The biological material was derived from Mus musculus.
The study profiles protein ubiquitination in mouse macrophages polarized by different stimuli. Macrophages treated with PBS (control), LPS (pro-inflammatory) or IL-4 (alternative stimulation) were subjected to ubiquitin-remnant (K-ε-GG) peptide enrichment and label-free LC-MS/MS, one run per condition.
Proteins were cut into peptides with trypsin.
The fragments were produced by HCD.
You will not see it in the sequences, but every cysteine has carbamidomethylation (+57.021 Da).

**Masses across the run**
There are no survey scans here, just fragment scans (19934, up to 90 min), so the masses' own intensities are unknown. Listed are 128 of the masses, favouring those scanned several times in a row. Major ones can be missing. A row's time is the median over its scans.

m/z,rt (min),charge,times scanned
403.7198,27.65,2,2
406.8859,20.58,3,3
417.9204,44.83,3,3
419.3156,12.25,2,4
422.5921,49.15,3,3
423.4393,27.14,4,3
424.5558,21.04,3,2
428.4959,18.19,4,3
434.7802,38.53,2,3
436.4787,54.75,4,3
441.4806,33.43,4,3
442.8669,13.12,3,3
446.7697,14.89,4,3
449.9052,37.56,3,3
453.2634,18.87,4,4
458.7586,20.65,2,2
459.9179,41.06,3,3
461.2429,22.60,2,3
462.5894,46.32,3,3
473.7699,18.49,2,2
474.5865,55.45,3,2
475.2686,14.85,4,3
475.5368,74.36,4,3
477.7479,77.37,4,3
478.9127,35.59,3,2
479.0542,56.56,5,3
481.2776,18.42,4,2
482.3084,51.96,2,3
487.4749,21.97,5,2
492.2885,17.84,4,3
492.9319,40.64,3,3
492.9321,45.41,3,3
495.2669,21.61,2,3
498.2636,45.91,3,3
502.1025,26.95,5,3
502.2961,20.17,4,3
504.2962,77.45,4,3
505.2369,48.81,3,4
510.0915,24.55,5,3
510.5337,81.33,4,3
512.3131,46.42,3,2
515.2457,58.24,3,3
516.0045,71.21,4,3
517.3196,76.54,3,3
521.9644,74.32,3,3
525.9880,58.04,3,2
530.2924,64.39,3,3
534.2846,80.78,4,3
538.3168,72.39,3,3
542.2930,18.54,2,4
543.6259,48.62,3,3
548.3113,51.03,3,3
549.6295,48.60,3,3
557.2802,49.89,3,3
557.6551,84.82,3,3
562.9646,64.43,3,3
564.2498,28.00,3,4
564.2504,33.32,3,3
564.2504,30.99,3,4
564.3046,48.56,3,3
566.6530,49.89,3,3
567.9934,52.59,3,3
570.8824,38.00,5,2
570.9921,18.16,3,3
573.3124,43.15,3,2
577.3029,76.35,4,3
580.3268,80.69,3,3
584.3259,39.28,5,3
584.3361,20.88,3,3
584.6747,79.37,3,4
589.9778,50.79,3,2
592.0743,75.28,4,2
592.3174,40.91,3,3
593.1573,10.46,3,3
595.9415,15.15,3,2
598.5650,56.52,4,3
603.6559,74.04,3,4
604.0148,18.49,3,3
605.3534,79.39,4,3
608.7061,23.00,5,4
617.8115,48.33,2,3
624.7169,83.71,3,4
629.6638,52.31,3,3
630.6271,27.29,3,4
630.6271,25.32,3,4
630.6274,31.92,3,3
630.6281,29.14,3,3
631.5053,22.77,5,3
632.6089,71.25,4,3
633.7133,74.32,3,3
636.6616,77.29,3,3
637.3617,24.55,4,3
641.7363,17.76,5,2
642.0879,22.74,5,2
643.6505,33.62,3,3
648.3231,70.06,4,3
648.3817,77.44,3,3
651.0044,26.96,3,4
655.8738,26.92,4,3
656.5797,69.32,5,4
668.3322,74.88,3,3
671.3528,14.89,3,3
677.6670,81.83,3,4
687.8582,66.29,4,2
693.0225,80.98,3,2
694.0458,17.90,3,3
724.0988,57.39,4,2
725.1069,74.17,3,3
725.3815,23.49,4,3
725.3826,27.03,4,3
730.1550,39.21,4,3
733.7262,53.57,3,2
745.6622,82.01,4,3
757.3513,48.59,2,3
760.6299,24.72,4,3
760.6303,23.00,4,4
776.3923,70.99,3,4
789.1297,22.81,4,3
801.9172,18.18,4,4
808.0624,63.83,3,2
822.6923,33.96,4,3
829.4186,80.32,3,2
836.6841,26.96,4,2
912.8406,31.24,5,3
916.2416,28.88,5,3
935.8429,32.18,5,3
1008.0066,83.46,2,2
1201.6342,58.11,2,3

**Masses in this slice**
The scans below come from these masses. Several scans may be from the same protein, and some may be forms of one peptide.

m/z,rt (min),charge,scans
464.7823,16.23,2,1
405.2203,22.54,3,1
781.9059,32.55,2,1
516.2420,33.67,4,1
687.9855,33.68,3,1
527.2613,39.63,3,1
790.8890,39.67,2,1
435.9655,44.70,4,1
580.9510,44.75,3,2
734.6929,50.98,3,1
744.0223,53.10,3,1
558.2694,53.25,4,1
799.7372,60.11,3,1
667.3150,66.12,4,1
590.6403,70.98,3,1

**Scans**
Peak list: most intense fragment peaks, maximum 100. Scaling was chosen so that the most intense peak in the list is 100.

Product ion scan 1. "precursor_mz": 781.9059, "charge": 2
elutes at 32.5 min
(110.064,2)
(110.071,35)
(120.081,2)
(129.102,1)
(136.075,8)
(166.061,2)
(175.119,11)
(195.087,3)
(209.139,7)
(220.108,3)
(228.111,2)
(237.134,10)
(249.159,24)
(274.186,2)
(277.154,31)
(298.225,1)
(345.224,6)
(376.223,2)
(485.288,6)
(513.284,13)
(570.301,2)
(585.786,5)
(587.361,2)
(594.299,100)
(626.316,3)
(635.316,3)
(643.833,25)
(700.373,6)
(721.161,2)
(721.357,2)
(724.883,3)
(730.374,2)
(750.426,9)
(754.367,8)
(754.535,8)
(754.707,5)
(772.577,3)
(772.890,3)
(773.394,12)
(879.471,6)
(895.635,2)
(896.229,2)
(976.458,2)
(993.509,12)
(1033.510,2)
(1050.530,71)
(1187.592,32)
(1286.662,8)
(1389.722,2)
Peak annotations: y1 at 175.119, y2 at 274.186, y3 at 345.224, y4 at 587.361, y5 at 750.426, y6 at 879.471, y7 at 993.509, y8 at 1050.530, y9 at 1187.592, y9 2+ at 594.299, y10 at 1286.662, y10 2+ at 643.833, y11 2+ at 700.373, b2 at 277.154, b3 at 376.223, b4 at 513.284, b5 at 570.301, b8 at 976.458, y8-NH3 at 1033.510, y9-NH3 2+ at 585.786, y10-NH3 2+ at 635.316, a2 at 249.159, a4 at 485.288, precursor-NH3 2+ at 773.394, internal HG at 195.087, internal VH-CO at 209.139, internal VH at 237.134, immonium H at 110.071, immonium Y at 136.075
Proposed sequence: YLVHGNEYK(+114.04)AVR
Match confidence: very high, 99%
Next best: -
From: E3 ubiquitin-protein ligase RNF213 (Rnf213, E9Q555)

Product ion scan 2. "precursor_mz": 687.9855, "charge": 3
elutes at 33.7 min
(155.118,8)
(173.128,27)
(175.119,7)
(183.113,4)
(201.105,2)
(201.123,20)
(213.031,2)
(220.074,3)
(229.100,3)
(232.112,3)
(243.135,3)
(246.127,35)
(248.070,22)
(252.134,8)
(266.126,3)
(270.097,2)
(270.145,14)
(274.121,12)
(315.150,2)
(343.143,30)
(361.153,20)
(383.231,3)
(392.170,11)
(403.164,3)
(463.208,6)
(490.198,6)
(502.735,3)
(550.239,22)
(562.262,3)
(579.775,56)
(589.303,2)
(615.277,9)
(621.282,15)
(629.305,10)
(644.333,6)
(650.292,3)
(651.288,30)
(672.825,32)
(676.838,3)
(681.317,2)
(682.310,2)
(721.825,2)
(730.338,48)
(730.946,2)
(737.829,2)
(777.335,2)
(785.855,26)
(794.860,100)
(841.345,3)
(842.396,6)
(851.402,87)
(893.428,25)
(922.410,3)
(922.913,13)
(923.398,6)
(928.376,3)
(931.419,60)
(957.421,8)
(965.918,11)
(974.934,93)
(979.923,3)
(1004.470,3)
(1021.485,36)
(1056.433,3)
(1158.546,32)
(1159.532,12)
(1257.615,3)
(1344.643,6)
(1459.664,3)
Peak annotations: y1 at 175.119, y3 at 392.170, y4 at 463.208, y5 at 550.239, y6 at 651.288, y7 at 893.428, y8 at 1021.485, y9 at 1158.546, y9 2+ at 579.775, y10 at 1257.615, y10 2+ at 629.305, y11 at 1344.643, y11 2+ at 672.825, y12 at 1459.664, y12 2+ at 730.338, y13 2+ at 794.860, y14 2+ at 851.402, y15 2+ at 931.419, y15 3+ at 621.282, y16 2+ at 974.934, y16 3+ at 650.292, b2 at 201.123, b3 at 361.153, y8-NH3 2+ at 502.735, y12-NH3 2+ at 721.825, y13-H2O 2+ at 785.855, y14-H2O 2+ at 842.396, y15-H2O 2+ at 922.410, y15-NH3 2+ at 922.913, y16-H2O 2+ at 965.918, b2-H2O at 183.113, b3-H2O at 343.143, a2 at 173.128, precursor-NH3 3+ at 682.310, internal SC-CO at 220.074, internal LE at 243.135, internal CL-CO at 246.127, internal SC at 248.070, internal HQ at 266.126, internal CL at 274.121, internal CLE at 403.164, internal SCLE at 490.198
Proposed sequence: ISCLEDSVHQK(+114.04)TSAGCR
Match confidence: very high, 99%
Next best: -
From: E3 ubiquitin-protein ligase RNF213 (Rnf213, E9Q555)

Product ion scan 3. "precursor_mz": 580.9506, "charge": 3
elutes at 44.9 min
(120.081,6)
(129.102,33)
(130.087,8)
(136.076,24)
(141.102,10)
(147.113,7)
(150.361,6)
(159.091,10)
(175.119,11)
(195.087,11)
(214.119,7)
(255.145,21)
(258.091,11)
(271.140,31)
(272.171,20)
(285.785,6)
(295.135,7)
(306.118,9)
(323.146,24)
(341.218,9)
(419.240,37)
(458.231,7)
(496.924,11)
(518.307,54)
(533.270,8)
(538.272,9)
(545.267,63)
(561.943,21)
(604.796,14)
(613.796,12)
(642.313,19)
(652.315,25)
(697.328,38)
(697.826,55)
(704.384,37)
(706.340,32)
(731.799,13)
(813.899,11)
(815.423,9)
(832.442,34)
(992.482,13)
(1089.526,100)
Peak annotations: y1 at 175.119, y2 at 272.171, y3 at 419.240, y4 at 518.307, y5 at 704.384, y6 at 832.442, y7 at 992.482, y8 at 1089.526, y8 2+ at 545.267, y9 2+ at 613.796, y10 2+ at 642.313, y11 2+ at 706.340, b3 at 458.231, b5 at 652.315, y2-NH3 at 255.145, y6-NH3 at 815.423, y11-NH3 2+ at 697.826, internal GH at 195.087, internal PC at 258.091, internal QGH at 323.146, immonium F at 120.081, immonium W at 159.091
Proposed sequence: SK(+114.04)QGHPCQWVFPR
Match confidence: very high, 99%
Next best: -
From: E3 ubiquitin-protein ligase RNF213 (Rnf213, E9Q555)

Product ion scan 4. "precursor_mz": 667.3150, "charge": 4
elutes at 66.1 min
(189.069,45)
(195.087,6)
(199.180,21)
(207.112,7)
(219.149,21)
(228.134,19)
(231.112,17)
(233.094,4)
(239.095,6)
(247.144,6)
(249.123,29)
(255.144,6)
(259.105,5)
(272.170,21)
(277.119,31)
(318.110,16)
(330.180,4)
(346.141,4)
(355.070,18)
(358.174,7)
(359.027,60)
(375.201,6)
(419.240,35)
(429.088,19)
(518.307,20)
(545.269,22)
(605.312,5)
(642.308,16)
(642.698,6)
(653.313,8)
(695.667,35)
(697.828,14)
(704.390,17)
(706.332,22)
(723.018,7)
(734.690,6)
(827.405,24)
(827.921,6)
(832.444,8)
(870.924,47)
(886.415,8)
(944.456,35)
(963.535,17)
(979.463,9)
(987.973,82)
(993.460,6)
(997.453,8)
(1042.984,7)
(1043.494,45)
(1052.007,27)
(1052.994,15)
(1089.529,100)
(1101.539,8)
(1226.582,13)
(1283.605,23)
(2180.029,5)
Compared with scan 3, the neutral mass is about 925.40 Da heavier. Shared peaks include that scan's y3, y4, y5, y6, y8, y8 2+, y10 2+ and y11 2+.
Peak annotations: y2 at 272.170, y3 at 419.240, y4 at 518.307, y5 at 704.390, y6 at 832.444, y8 at 1089.529, y8 2+ at 545.269, y9 at 1226.582, y10 at 1283.605, y10 2+ at 642.308, y11 2+ at 706.332, y12 2+ at 827.405, y13 2+ at 870.924, y14 2+ at 944.456, y15 2+ at 987.973, y16 2+ at 1052.007, y17 2+ at 1101.539, y17 3+ at 734.690, b2 at 189.069, b3 at 318.110, y2-NH3 at 255.144, y11-NH3 2+ at 697.828, y15-NH3 2+ at 979.463, y16-H2O 2+ at 1042.984, y16-NH3 2+ at 1043.494, internal GH at 195.087, internal FV-CO at 219.149, internal VQ at 228.134, internal FV at 247.144, internal EF-CO at 249.123, internal EF-H2O at 259.105, internal EF at 277.119, internal FVQ at 375.201
Proposed sequence: GMEFVQSFSK(+114.04)QGHPCQWVFPR
Match confidence: very high, 99%
Next best: -
From: E3 ubiquitin-protein ligase RNF213 (Rnf213, E9Q555)

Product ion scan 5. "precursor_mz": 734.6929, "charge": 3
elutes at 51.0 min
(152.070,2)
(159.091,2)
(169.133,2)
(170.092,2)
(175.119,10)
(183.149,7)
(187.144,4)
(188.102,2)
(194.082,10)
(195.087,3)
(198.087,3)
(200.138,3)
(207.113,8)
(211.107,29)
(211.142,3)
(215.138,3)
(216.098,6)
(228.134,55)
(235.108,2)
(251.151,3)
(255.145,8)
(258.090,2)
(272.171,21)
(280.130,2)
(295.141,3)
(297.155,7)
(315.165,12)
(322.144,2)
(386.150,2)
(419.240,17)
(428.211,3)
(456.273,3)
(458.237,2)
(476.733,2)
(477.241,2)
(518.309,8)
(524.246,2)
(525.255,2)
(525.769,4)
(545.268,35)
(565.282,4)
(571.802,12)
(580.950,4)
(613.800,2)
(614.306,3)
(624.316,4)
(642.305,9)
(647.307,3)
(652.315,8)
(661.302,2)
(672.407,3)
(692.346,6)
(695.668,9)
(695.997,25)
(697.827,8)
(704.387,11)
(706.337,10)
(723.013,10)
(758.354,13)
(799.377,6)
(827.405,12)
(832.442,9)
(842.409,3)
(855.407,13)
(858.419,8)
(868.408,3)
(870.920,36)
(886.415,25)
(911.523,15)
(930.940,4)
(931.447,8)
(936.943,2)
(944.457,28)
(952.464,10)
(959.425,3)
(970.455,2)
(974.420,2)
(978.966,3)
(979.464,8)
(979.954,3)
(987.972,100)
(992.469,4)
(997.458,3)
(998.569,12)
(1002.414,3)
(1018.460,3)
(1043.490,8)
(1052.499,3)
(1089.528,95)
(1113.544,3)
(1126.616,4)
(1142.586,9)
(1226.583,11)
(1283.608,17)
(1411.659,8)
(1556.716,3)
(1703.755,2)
Compared with scan 3, the neutral mass is about 461.23 Da heavier. Shared peaks include scan 3's y5, y6, y7, y8, y8 2+, y9 2+, y10 2+ and y11 2+. Moved by the same mass: scan 3's b5 to 1113.544 (b9 here).
Peak annotations: y1 at 175.119, y2 at 272.171, y3 at 419.240, y4 at 518.309, y5 at 704.387, y6 at 832.442, y7 at 992.469, y8 at 1089.528, y8 2+ at 545.268, y9 at 1226.583, y9 2+ at 613.800, y10 at 1283.608, y10 2+ at 642.305, y11 at 1411.659, y11 2+ at 706.337, y12 2+ at 827.405, y13 2+ at 870.920, y14 2+ at 944.457, y15 2+ at 987.972, b2 at 228.134, b3 at 315.165, b9 at 1113.544, y2-NH3 at 255.145, y11-NH3 2+ at 697.827, y15-H2O 2+ at 978.966, y15-NH3 2+ at 979.464, y16-NH3 2+ at 1043.490, b2-NH3 at 211.107, b3-H2O at 297.155, a2 at 200.138, internal QS-CO at 188.102, internal GH at 195.087, internal QS-H2O at 198.087, internal SF-CO at 207.113, internal QS at 216.098, internal SF at 235.108, internal PC at 258.090, internal PCQ at 386.150, internal SK(+114.04)Q at 458.237, internal FSK(+114.04) at 477.241, internal K(+114.04)QGH at 565.282, immonium W at 159.091, y9 2+ 13C at 614.306
Proposed sequence: VQSFSK(+114.04)QGHPCQWVFPR
Match confidence: very high, 99%
Next best: -
From: E3 ubiquitin-protein ligase RNF213 (Rnf213, E9Q555)

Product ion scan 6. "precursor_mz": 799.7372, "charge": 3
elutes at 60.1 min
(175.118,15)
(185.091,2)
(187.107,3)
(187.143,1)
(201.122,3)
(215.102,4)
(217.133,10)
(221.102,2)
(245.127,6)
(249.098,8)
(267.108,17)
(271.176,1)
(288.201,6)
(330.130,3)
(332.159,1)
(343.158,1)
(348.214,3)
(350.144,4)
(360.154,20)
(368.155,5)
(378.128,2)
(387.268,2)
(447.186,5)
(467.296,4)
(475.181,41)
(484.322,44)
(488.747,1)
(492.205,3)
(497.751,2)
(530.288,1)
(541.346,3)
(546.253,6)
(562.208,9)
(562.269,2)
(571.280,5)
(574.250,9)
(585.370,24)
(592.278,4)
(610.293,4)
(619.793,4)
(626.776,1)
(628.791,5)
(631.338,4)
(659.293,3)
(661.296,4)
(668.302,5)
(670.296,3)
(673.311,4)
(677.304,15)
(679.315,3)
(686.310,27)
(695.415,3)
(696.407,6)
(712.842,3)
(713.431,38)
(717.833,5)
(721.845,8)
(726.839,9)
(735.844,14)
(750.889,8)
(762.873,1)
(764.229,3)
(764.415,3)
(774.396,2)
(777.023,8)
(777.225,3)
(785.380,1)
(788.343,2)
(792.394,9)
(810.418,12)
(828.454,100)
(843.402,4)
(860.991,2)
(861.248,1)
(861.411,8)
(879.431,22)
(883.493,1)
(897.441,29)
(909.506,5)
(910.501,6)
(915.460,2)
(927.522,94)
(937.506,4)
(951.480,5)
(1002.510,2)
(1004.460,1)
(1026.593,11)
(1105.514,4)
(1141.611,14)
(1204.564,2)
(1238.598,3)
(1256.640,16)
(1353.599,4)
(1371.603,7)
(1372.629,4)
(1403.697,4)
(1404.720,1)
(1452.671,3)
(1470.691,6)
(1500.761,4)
Peak annotations: y1 at 175.118, y2 at 288.201, y3 at 387.268, y4 at 484.322, y5 at 585.370, y6 at 713.431, y7 at 828.454, y8 at 927.522, y9 at 1026.593, y10 at 1141.611, y11 at 1256.640, y12 at 1403.697, y13 at 1500.761, y13 2+ at 750.889, b2 at 267.108, b3 at 368.155, b4 at 610.293, b6 at 810.418, b7 at 897.441, b8 2+ at 497.751, b9 2+ at 571.280, b10 2+ at 628.791, b11 at 1371.603, b11 2+ at 686.310, b12 at 1470.691, b12 2+ at 735.844, b13 2+ at 785.380, y2-NH3 at 271.176, y4-NH3 at 467.296, y6-H2O at 695.415, y6-NH3 at 696.407, y6-H2O 2+ at 348.214, y8-H2O at 909.506, y8-NH3 at 910.501, b2-H2O at 249.098, b3-H2O at 350.144, b4-H2O at 592.278, b5-H2O at 679.315, b6-H2O at 792.394, b7-H2O at 879.431, b8-H2O 2+ at 488.747, b10-H2O at 1238.598, b10-H2O 2+ at 619.793, b11-H2O at 1353.599, b11-H2O 2+ at 677.304, b12-H2O at 1452.671, b12-H2O 2+ at 726.839, internal SP at 185.091, internal DV-CO at 187.107, internal SL at 201.122, internal DV at 215.102, internal PF-CO at 217.133, internal PF at 245.127, internal DDV at 330.130, internal SPF at 332.159, internal VDQ at 343.158, internal PFD at 360.154, internal FDD at 378.128, internal SPFD at 447.186, internal PFDD at 475.181, internal K(+114.04)SLS at 530.288, internal PFDDV at 574.250
Proposed sequence: EHTK(+114.04)SLSPFDDVVDQTPVIR
Match confidence: very high, 99%
Next best: -
From: E3 ubiquitin-protein ligase RNF213 (Rnf213, E9Q555)

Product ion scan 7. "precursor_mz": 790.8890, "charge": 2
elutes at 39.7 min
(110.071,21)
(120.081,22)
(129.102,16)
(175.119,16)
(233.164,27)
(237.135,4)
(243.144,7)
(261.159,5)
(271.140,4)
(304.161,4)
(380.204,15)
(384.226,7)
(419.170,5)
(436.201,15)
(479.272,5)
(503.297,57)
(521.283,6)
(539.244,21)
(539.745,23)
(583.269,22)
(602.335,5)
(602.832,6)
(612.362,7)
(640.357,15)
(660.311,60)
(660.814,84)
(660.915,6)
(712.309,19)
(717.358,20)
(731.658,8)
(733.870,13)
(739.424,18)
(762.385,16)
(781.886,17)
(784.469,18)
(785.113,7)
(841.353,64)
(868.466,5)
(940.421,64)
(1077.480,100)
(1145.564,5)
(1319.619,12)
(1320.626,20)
Peak annotations: y1 at 175.119, y3 at 436.201, y4 at 583.269, y5 at 712.309, y6 at 841.353, y7 at 940.421, y8 at 1077.480, y8 2+ at 539.244, y9 at 1319.619, y9 2+ at 660.311, b2 at 261.159, b3 at 503.297, b4 at 640.357, b5 at 739.424, b6 at 868.466, y3-NH3 at 419.170, a2 at 233.164, a4 at 612.362, internal HV at 237.135, internal K(+114.04)H at 380.204, internal K(+114.04)HV at 479.272, immonium H at 110.071, immonium F at 120.081, y8 2+ 13C at 539.745, y9 2+ 13C at 660.814, y9 13C at 1320.626
Proposed sequence: FLK(+114.04)HVEEFCTR at M+1
Match confidence: very high, 99%
Next best: -
From: E3 ubiquitin-protein ligase RNF213 (Rnf213, E9Q555)

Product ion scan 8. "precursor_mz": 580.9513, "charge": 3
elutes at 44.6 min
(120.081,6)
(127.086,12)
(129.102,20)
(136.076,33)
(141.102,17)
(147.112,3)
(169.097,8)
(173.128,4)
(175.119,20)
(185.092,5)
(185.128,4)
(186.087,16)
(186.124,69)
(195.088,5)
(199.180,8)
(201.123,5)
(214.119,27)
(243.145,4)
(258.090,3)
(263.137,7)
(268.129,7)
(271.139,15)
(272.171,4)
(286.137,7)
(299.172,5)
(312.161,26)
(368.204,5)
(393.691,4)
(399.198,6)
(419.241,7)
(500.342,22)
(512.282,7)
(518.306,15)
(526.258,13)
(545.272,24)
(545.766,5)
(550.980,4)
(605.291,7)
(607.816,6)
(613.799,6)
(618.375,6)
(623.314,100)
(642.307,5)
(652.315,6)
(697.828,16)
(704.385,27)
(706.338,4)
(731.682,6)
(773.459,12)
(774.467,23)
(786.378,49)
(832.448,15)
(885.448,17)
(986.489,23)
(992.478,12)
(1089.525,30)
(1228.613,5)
The same precursor as scan 3 and at about the same time. Recurring here: that scan's y5, y6, y7, y8, y8 2+, y9 2+, y10 2+ and y11 2+.
Peak annotations: y1 at 175.119, y2 at 272.171, y3 at 419.241, y4 at 518.306, y5 at 704.385, y6 at 832.448, y7 at 992.478, y8 at 1089.525, y8 2+ at 545.272, y9 2+ at 613.799, y10 2+ at 642.307, y11 2+ at 706.338, b5 at 652.315, y9-NH3 2+ at 605.291, y11-NH3 2+ at 697.828, b2-H2O at 312.161, immonium F at 120.081
Proposed sequence: SK(+114.04)QGHPCQWVFPR
Match confidence: very high, 99%
Next best: -
From: E3 ubiquitin-protein ligase RNF213 (Rnf213, E9Q555)

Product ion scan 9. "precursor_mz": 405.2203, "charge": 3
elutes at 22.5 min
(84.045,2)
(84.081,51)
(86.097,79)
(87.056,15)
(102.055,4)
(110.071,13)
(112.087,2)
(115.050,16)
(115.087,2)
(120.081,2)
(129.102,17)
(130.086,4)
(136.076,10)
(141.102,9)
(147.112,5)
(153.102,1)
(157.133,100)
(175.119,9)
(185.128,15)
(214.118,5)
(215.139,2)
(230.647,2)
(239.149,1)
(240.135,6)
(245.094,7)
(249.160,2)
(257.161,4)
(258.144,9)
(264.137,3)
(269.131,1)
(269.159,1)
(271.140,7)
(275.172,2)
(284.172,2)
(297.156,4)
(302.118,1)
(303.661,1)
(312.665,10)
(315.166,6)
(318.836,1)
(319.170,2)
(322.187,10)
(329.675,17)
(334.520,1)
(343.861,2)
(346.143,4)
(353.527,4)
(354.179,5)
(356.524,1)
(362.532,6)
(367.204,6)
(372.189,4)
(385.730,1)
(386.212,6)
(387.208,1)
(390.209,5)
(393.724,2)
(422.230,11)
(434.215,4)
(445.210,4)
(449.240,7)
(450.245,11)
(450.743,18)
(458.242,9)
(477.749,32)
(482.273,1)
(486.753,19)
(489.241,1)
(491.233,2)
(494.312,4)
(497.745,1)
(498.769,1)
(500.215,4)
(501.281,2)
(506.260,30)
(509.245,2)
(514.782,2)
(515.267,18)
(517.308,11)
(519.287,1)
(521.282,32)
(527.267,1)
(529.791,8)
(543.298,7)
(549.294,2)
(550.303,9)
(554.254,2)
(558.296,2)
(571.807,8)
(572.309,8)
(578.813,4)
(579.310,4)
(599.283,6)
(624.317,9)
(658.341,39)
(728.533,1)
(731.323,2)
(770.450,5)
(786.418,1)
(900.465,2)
Peak annotations: y1 at 175.119, y2 at 322.187, y3 at 450.245, y4 at 521.282, y5 at 658.341, y5 2+ at 329.675, y6 2+ at 450.743, y7 2+ at 515.267, y8 2+ at 571.807, b2 at 185.128, y7-H2O 2+ at 506.260, a2 at 157.133, internal EK(+114.04)-H2O at 354.179, internal EK(+114.04) at 372.189, internal EK(+114.04)H-H2O at 491.233, internal EK(+114.04)H at 509.245, immonium E-H2O at 84.045, immonium L/I at 86.097, immonium E at 102.055, immonium H at 110.071, immonium R-NH3 at 112.087, immonium F at 120.081, y8 2+ 13C at 572.309
Proposed sequence: AIEK(+114.04)HAQFR
Match confidence: very high, 99%
Next best: -
From: E3 ubiquitin-protein ligase RNF213 (Rnf213, E9Q555)

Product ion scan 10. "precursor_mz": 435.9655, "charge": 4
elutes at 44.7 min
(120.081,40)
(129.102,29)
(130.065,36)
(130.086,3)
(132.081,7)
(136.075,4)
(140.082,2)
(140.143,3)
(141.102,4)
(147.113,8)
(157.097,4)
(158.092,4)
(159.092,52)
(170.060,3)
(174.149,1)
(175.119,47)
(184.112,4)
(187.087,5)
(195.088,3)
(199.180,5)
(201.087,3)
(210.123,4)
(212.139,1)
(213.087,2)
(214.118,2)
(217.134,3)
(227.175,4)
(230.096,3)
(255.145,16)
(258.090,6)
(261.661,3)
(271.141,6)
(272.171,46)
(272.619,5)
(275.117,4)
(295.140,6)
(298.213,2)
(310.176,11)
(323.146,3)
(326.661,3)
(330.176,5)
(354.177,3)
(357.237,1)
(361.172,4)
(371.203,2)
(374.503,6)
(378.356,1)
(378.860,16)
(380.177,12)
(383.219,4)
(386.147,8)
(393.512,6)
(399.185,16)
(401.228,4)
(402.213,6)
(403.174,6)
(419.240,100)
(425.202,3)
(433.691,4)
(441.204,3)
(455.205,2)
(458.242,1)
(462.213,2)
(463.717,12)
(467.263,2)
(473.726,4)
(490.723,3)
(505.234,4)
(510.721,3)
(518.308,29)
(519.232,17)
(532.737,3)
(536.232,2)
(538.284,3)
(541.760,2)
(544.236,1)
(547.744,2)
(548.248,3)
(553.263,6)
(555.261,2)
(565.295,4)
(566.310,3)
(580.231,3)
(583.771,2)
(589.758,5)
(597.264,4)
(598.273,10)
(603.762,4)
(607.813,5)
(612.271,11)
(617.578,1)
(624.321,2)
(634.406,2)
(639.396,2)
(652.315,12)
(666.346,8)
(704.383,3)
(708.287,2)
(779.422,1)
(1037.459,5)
Same neutral mass as scan 8, in a different charge state and at about the same time. Recurring here: that scan's b5, y1, y2, y3, y4 and y5.
Peak annotations: y1 at 175.119, y2 at 272.171, y3 at 419.240, y3 2+ at 210.123, y4 at 518.308, y5 at 704.383, b2 at 330.176, b5 at 652.315, b5 2+ at 326.661, b7 2+ at 455.205, b8 at 1037.459, b8 2+ at 519.232, b9 2+ at 612.271, y1-NH3 at 158.092, y2-NH3 at 255.145, y3-H2O at 401.228, y3-NH3 at 402.213, b3-NH3 at 441.204, b8-NH3 2+ at 510.721, b9-NH3 2+ at 603.762, a5 at 624.321, internal GH at 195.088, internal PC-CO at 230.096, internal PC at 258.090, internal QGH at 323.146, internal K(+114.04)Q at 371.203, internal PCQ at 386.147, immonium F at 120.081, immonium W at 159.092
Proposed sequence: SK(+114.04)QGHPCQWVFPR
Match confidence: very high, 99%
Next best: -
From: E3 ubiquitin-protein ligase RNF213 (Rnf213, E9Q555)

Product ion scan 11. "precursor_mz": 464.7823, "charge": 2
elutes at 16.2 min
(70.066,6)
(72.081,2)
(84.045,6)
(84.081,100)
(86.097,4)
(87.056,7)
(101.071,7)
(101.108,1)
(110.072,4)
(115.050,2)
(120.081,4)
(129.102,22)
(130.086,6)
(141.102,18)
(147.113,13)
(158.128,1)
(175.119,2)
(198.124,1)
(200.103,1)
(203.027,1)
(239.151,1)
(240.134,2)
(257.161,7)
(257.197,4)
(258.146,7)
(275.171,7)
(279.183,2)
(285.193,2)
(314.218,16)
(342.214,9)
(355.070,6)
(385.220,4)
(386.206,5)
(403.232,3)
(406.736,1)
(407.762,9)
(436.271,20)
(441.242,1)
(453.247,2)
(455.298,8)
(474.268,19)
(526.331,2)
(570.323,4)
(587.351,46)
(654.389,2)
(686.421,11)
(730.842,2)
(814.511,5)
Peak annotations: y1 at 147.113, y2 at 275.171, y3 at 403.232, y4 at 474.268, y5 at 587.351, y6 at 686.421, b2 at 342.214, b3 at 455.298, b4 at 526.331, b5 at 654.389, y1-H2O at 129.102, y1-NH3 at 130.086, y2-H2O at 257.161, y2-NH3 at 258.146, y3-H2O at 385.220, y3-NH3 at 386.206, y5-NH3 at 570.323, a2 at 314.218, immonium V at 72.081, immonium Q-NH3 at 84.045, immonium K-NH3 at 84.081, immonium L/I at 86.097, immonium Q at 101.071, immonium K at 101.108
Proposed sequence: K(+114.04)VIAQQK
Match confidence: very high, 99%
Next best: -
From: E3 ubiquitin-protein ligase RNF213 (Rnf213, E9Q555)

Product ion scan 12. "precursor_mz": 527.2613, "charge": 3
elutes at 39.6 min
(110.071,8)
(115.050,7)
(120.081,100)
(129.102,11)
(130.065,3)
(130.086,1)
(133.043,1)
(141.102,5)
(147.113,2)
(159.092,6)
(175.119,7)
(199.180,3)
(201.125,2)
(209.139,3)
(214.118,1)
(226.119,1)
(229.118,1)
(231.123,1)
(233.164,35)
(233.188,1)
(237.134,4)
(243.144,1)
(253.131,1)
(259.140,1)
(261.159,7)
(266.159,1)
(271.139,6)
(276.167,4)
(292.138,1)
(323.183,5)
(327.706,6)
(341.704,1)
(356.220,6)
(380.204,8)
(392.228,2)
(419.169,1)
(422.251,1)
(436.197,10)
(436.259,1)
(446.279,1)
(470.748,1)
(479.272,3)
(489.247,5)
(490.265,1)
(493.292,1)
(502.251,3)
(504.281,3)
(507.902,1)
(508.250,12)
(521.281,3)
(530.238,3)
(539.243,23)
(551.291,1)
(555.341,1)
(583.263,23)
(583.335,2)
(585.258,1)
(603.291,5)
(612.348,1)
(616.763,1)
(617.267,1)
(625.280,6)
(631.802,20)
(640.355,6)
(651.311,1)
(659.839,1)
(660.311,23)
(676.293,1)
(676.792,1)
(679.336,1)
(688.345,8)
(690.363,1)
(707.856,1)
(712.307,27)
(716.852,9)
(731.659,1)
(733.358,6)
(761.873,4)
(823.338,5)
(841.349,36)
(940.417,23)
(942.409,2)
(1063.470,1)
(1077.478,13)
Peak annotations: y1 at 175.119, y2 at 276.167, y3 at 436.197, y4 at 583.263, y4 2+ at 292.138, y5 at 712.307, y6 at 841.349, y7 at 940.417, y8 at 1077.478, y8 2+ at 539.243, y9 2+ at 660.311, y10 2+ at 716.852, b2 at 261.159, b4 at 640.355, y2-NH3 at 259.140, y3-NH3 at 419.169, y6-H2O at 823.338, y8-H2O 2+ at 530.238, y9-H2O 2+ at 651.311, b3-H2O 2+ at 243.144, a2 at 233.164, internal VE-CO at 201.125, internal HV-CO at 209.139, internal VE at 229.118, internal HV at 237.134, internal K(+114.04)H at 380.204, internal K(+114.04)HV at 479.272, immonium H at 110.071, immonium F at 120.081, immonium C(cam) at 133.043
Proposed sequence: FLK(+114.04)HVEEFCTR
Match confidence: very high, 99%
Next best: -
From: E3 ubiquitin-protein ligase RNF213 (Rnf213, E9Q555)

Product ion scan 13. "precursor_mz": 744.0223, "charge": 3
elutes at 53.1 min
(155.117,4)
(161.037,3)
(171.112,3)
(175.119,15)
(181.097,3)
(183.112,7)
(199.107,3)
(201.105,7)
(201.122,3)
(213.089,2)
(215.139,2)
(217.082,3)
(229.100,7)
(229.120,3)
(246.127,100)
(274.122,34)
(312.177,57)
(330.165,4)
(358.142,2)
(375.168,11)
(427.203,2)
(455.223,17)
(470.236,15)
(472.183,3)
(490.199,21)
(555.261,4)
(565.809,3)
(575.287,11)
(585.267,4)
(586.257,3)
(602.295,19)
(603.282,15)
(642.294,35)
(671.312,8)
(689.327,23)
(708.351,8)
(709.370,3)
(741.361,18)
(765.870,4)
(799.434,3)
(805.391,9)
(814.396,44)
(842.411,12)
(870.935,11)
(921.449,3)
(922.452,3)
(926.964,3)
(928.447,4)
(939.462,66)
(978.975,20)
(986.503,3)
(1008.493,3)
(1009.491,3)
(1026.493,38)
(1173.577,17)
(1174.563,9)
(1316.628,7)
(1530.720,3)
Peak annotations: y1 at 175.119, y2 at 312.177, y3 at 427.203, y4 at 555.261, y5 at 642.294, y6 at 741.361, y7 at 842.411, y8 at 939.462, y8 2+ at 470.236, y9 at 1026.493, y10 at 1173.577, y11 2+ at 708.351, y12 at 1530.720, y12 2+ at 765.870, y13 2+ at 814.396, y14 2+ at 870.935, y15 2+ at 928.447, y16 2+ at 978.975, b2 at 274.122, b3 at 375.168, b4 at 490.199, b5 at 603.282, y8-H2O at 921.449, y9-H2O at 1008.493, y13-H2O 2+ at 805.391, b4-H2O at 472.183, b5-H2O at 585.267, a2 at 246.127, a5 at 575.287, internal PT-CO at 171.112, internal PT-H2O at 181.097, internal TV-H2O at 183.112, internal PT at 199.107, internal TV at 201.122, internal PD at 213.089, internal LT at 215.139, internal TD at 217.082, internal DL at 229.120, internal LTD at 330.165, internal PDK(+114.04) at 455.223, internal PDK(+114.04)F at 602.295, internal PDK(+114.04)FS at 689.327, y8-H2O 13C at 922.452, y9-H2O 13C at 1009.491
Proposed sequence: CLTDLPDK(+114.04)FSPTVSQDHR
Match confidence: very high, 99%
Next best: -
From: E3 ubiquitin-protein ligase RNF213 (Rnf213, E9Q555)

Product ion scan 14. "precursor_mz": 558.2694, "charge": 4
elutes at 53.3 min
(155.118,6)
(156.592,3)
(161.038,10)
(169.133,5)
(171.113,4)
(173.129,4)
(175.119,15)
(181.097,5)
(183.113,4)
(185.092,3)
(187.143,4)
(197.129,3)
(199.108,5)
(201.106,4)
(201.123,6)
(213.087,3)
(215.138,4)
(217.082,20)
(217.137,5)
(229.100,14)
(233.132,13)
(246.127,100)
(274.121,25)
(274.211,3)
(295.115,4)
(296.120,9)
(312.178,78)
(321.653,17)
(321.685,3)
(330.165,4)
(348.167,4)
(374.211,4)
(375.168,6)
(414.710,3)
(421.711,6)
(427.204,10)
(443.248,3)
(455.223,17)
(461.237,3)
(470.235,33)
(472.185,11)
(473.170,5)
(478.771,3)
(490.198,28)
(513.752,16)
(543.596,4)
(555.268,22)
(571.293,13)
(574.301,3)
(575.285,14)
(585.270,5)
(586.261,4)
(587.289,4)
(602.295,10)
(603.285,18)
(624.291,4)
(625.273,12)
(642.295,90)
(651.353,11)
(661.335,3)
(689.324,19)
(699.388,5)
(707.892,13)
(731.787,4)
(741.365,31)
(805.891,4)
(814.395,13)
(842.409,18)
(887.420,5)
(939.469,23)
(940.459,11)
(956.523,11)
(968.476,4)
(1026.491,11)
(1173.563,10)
The same neutral mass as scan 13, at another charge and at about the same time. The peaks in common include that scan's y5, y6, y7, y8, y8 2+, y9, y10 and y13 2+.
Peak annotations: y1 at 175.119, y2 at 312.178, y2 2+ at 156.592, y3 at 427.204, y4 at 555.268, y5 at 642.295, y5 2+ at 321.653, y6 at 741.365, y7 at 842.409, y7 2+ at 421.711, y8 at 939.469, y8 2+ at 470.235, y9 at 1026.491, y9 2+ at 513.752, y10 at 1173.563, y10 2+ at 587.289, y13 2+ at 814.395, b2 at 274.121, b3 at 375.168, b4 at 490.198, b5 at 603.285, y5-H2O at 624.291, y5-NH3 at 625.273, y8-H2O 2+ at 461.237, y13-NH3 2+ at 805.891, b4-H2O at 472.185, b5-H2O at 585.270, a2 at 246.127, a5 at 575.285, internal PT-CO at 171.113, internal TV-CO at 173.129, internal PT-H2O at 181.097, internal TV-H2O at 183.113, internal SP at 185.092, internal LT-CO at 187.143, internal LT-H2O at 197.129, internal PT at 199.108, internal TV at 201.123, internal PD at 213.087, internal LT at 215.138, internal TD at 217.082, internal LTD at 330.165, internal LTDL at 443.248, internal PDK(+114.04) at 455.223, internal K(+114.04)FSP at 574.301, internal PDK(+114.04)F at 602.295, internal PDK(+114.04)FS at 689.324
Proposed sequence: CLTDLPDK(+114.04)FSPTVSQDHR
Match confidence: very high, 99%
Next best: -
From: E3 ubiquitin-protein ligase RNF213 (Rnf213, E9Q555)

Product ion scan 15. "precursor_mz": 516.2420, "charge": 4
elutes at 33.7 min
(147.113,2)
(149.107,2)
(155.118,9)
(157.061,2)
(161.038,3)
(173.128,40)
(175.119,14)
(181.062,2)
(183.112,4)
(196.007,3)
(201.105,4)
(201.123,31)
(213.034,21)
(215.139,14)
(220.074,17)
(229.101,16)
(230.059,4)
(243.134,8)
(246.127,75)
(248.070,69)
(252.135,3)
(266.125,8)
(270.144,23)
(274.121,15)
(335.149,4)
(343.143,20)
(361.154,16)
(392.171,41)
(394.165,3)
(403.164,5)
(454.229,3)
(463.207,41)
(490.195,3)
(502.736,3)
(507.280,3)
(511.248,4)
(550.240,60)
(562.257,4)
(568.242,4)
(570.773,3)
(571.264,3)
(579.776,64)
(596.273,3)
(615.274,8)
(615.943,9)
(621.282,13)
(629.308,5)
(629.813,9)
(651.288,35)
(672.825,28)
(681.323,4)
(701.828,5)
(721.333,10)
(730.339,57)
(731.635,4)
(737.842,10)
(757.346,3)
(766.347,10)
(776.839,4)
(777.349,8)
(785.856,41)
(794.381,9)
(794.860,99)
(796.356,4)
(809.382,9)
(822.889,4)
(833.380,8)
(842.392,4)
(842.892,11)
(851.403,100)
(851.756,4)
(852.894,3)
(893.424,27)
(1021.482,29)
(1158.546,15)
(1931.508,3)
The same neutral mass as scan 2, in a different charge state and at about the same time. Recurring here: scan 2's y9, y9 2+, y10 2+, y11 2+, y12 2+, y13 2+, y14 2+ and y15 3+.
Peak annotations: y1 at 175.119, y2 at 335.149, y3 at 392.171, y4 at 463.207, y5 at 550.240, y6 at 651.288, y7 at 893.424, y8 at 1021.482, y8 2+ at 511.248, y9 at 1158.546, y9 2+ at 579.776, y10 2+ at 629.308, y11 2+ at 672.825, y12 2+ at 730.339, y13 2+ at 794.860, y14 2+ at 851.403, y15 3+ at 621.282, b2 at 201.123, b3 at 361.154, y8-NH3 2+ at 502.736, y9-H2O 2+ at 570.773, y9-NH3 2+ at 571.264, y12-H2O 2+ at 721.333, y13-H2O 2+ at 785.856, y14-H2O 2+ at 842.392, y14-NH3 2+ at 842.892, b2-H2O at 183.112, b3-H2O at 343.143, a2 at 173.128, internal LE-CO at 215.139, internal SC-CO at 220.074, internal SC-H2O at 230.059, internal LE at 243.134, internal CL-CO at 246.127, internal SC at 248.070, internal HQ at 266.125, internal CL at 274.121, internal CLE at 403.164, internal SCLE at 490.195
Proposed sequence: ISCLEDSVHQK(+114.04)TSAGCR
Match confidence: very high, 99%
Next best: -
From: E3 ubiquitin-protein ligase RNF213 (Rnf213, E9Q555)

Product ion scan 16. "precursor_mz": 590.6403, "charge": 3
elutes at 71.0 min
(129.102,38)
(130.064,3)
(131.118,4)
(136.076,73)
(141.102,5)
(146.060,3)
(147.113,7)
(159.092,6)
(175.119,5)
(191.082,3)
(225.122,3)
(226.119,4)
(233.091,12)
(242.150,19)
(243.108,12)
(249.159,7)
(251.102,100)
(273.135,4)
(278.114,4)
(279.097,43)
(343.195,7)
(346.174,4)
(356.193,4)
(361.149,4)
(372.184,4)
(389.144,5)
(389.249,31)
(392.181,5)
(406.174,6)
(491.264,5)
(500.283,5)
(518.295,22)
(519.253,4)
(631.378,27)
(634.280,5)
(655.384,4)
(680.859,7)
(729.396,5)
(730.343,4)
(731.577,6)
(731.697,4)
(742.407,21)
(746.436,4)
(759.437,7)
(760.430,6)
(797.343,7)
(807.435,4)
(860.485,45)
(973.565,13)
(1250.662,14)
Peak annotations: y1 at 147.113, y2 at 389.249, y3 at 518.295, y4 at 631.378, y5 at 759.437, y6 at 860.485, y7 at 973.565, y9 at 1250.662, b2 at 279.097, b3 at 392.181, b5 at 634.280, b6 at 797.343, y1-H2O at 129.102, y3-H2O at 500.283, y5-NH3 at 742.407, y10-H2O 2+ at 680.859, a2 at 251.102, internal IQ at 242.150, internal QN at 243.108, internal NY at 278.114, internal LTQ at 343.195, internal IQN at 356.193, internal EK(+114.04) at 372.184, internal QNY at 406.174, internal YIQN at 519.253, immonium Y at 136.076
Proposed sequence: DYIQNYLTQLEK(+114.04)K
Match confidence: very high, 99%
Next best: -
From: E3 ubiquitin-protein ligase RNF213 (Rnf213, E9Q555)

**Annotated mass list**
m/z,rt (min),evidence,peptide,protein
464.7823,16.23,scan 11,K(+114.04)VIAQQK,Rnf213
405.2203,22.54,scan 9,AIEK(+114.04)HAQFR,Rnf213
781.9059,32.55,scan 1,YLVHGNEYK(+114.04)AVR,Rnf213
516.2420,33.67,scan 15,ISCLEDSVHQK(+114.04)TSAGCR,Rnf213
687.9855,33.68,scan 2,ISCLEDSVHQK(+114.04)TSAGCR,Rnf213
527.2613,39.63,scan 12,FLK(+114.04)HVEEFCTR,Rnf213
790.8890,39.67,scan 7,FLK(+114.04)HVEEFCTR at M+1,Rnf213
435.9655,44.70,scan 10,SK(+114.04)QGHPCQWVFPR,Rnf213
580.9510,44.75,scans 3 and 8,SK(+114.04)QGHPCQWVFPR,Rnf213
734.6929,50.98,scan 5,VQSFSK(+114.04)QGHPCQWVFPR,Rnf213
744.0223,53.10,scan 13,CLTDLPDK(+114.04)FSPTVSQDHR,Rnf213
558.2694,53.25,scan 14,CLTDLPDK(+114.04)FSPTVSQDHR,Rnf213
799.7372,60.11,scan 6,EHTK(+114.04)SLSPFDDVVDQTPVIR,Rnf213
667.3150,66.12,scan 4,GMEFVQSFSK(+114.04)QGHPCQWVFPR,Rnf213
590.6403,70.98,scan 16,DYIQNYLTQLEK(+114.04)K,Rnf213

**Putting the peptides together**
- Scans 1, 2, 3, 4, 5, 6, 7, 8, 9, 10, 11, 12, 13, 14, 15 and 16: 11 peptides of E3 ubiquitin-protein ligase RNF213 (Rnf213, E9Q555). These scans cover residues 3985-4002, 4004-4012, 4062-4081, 4098-4110, 4125-4141, 4208-4218, 4237-4264 and 4273-4284 of its 5148 residues.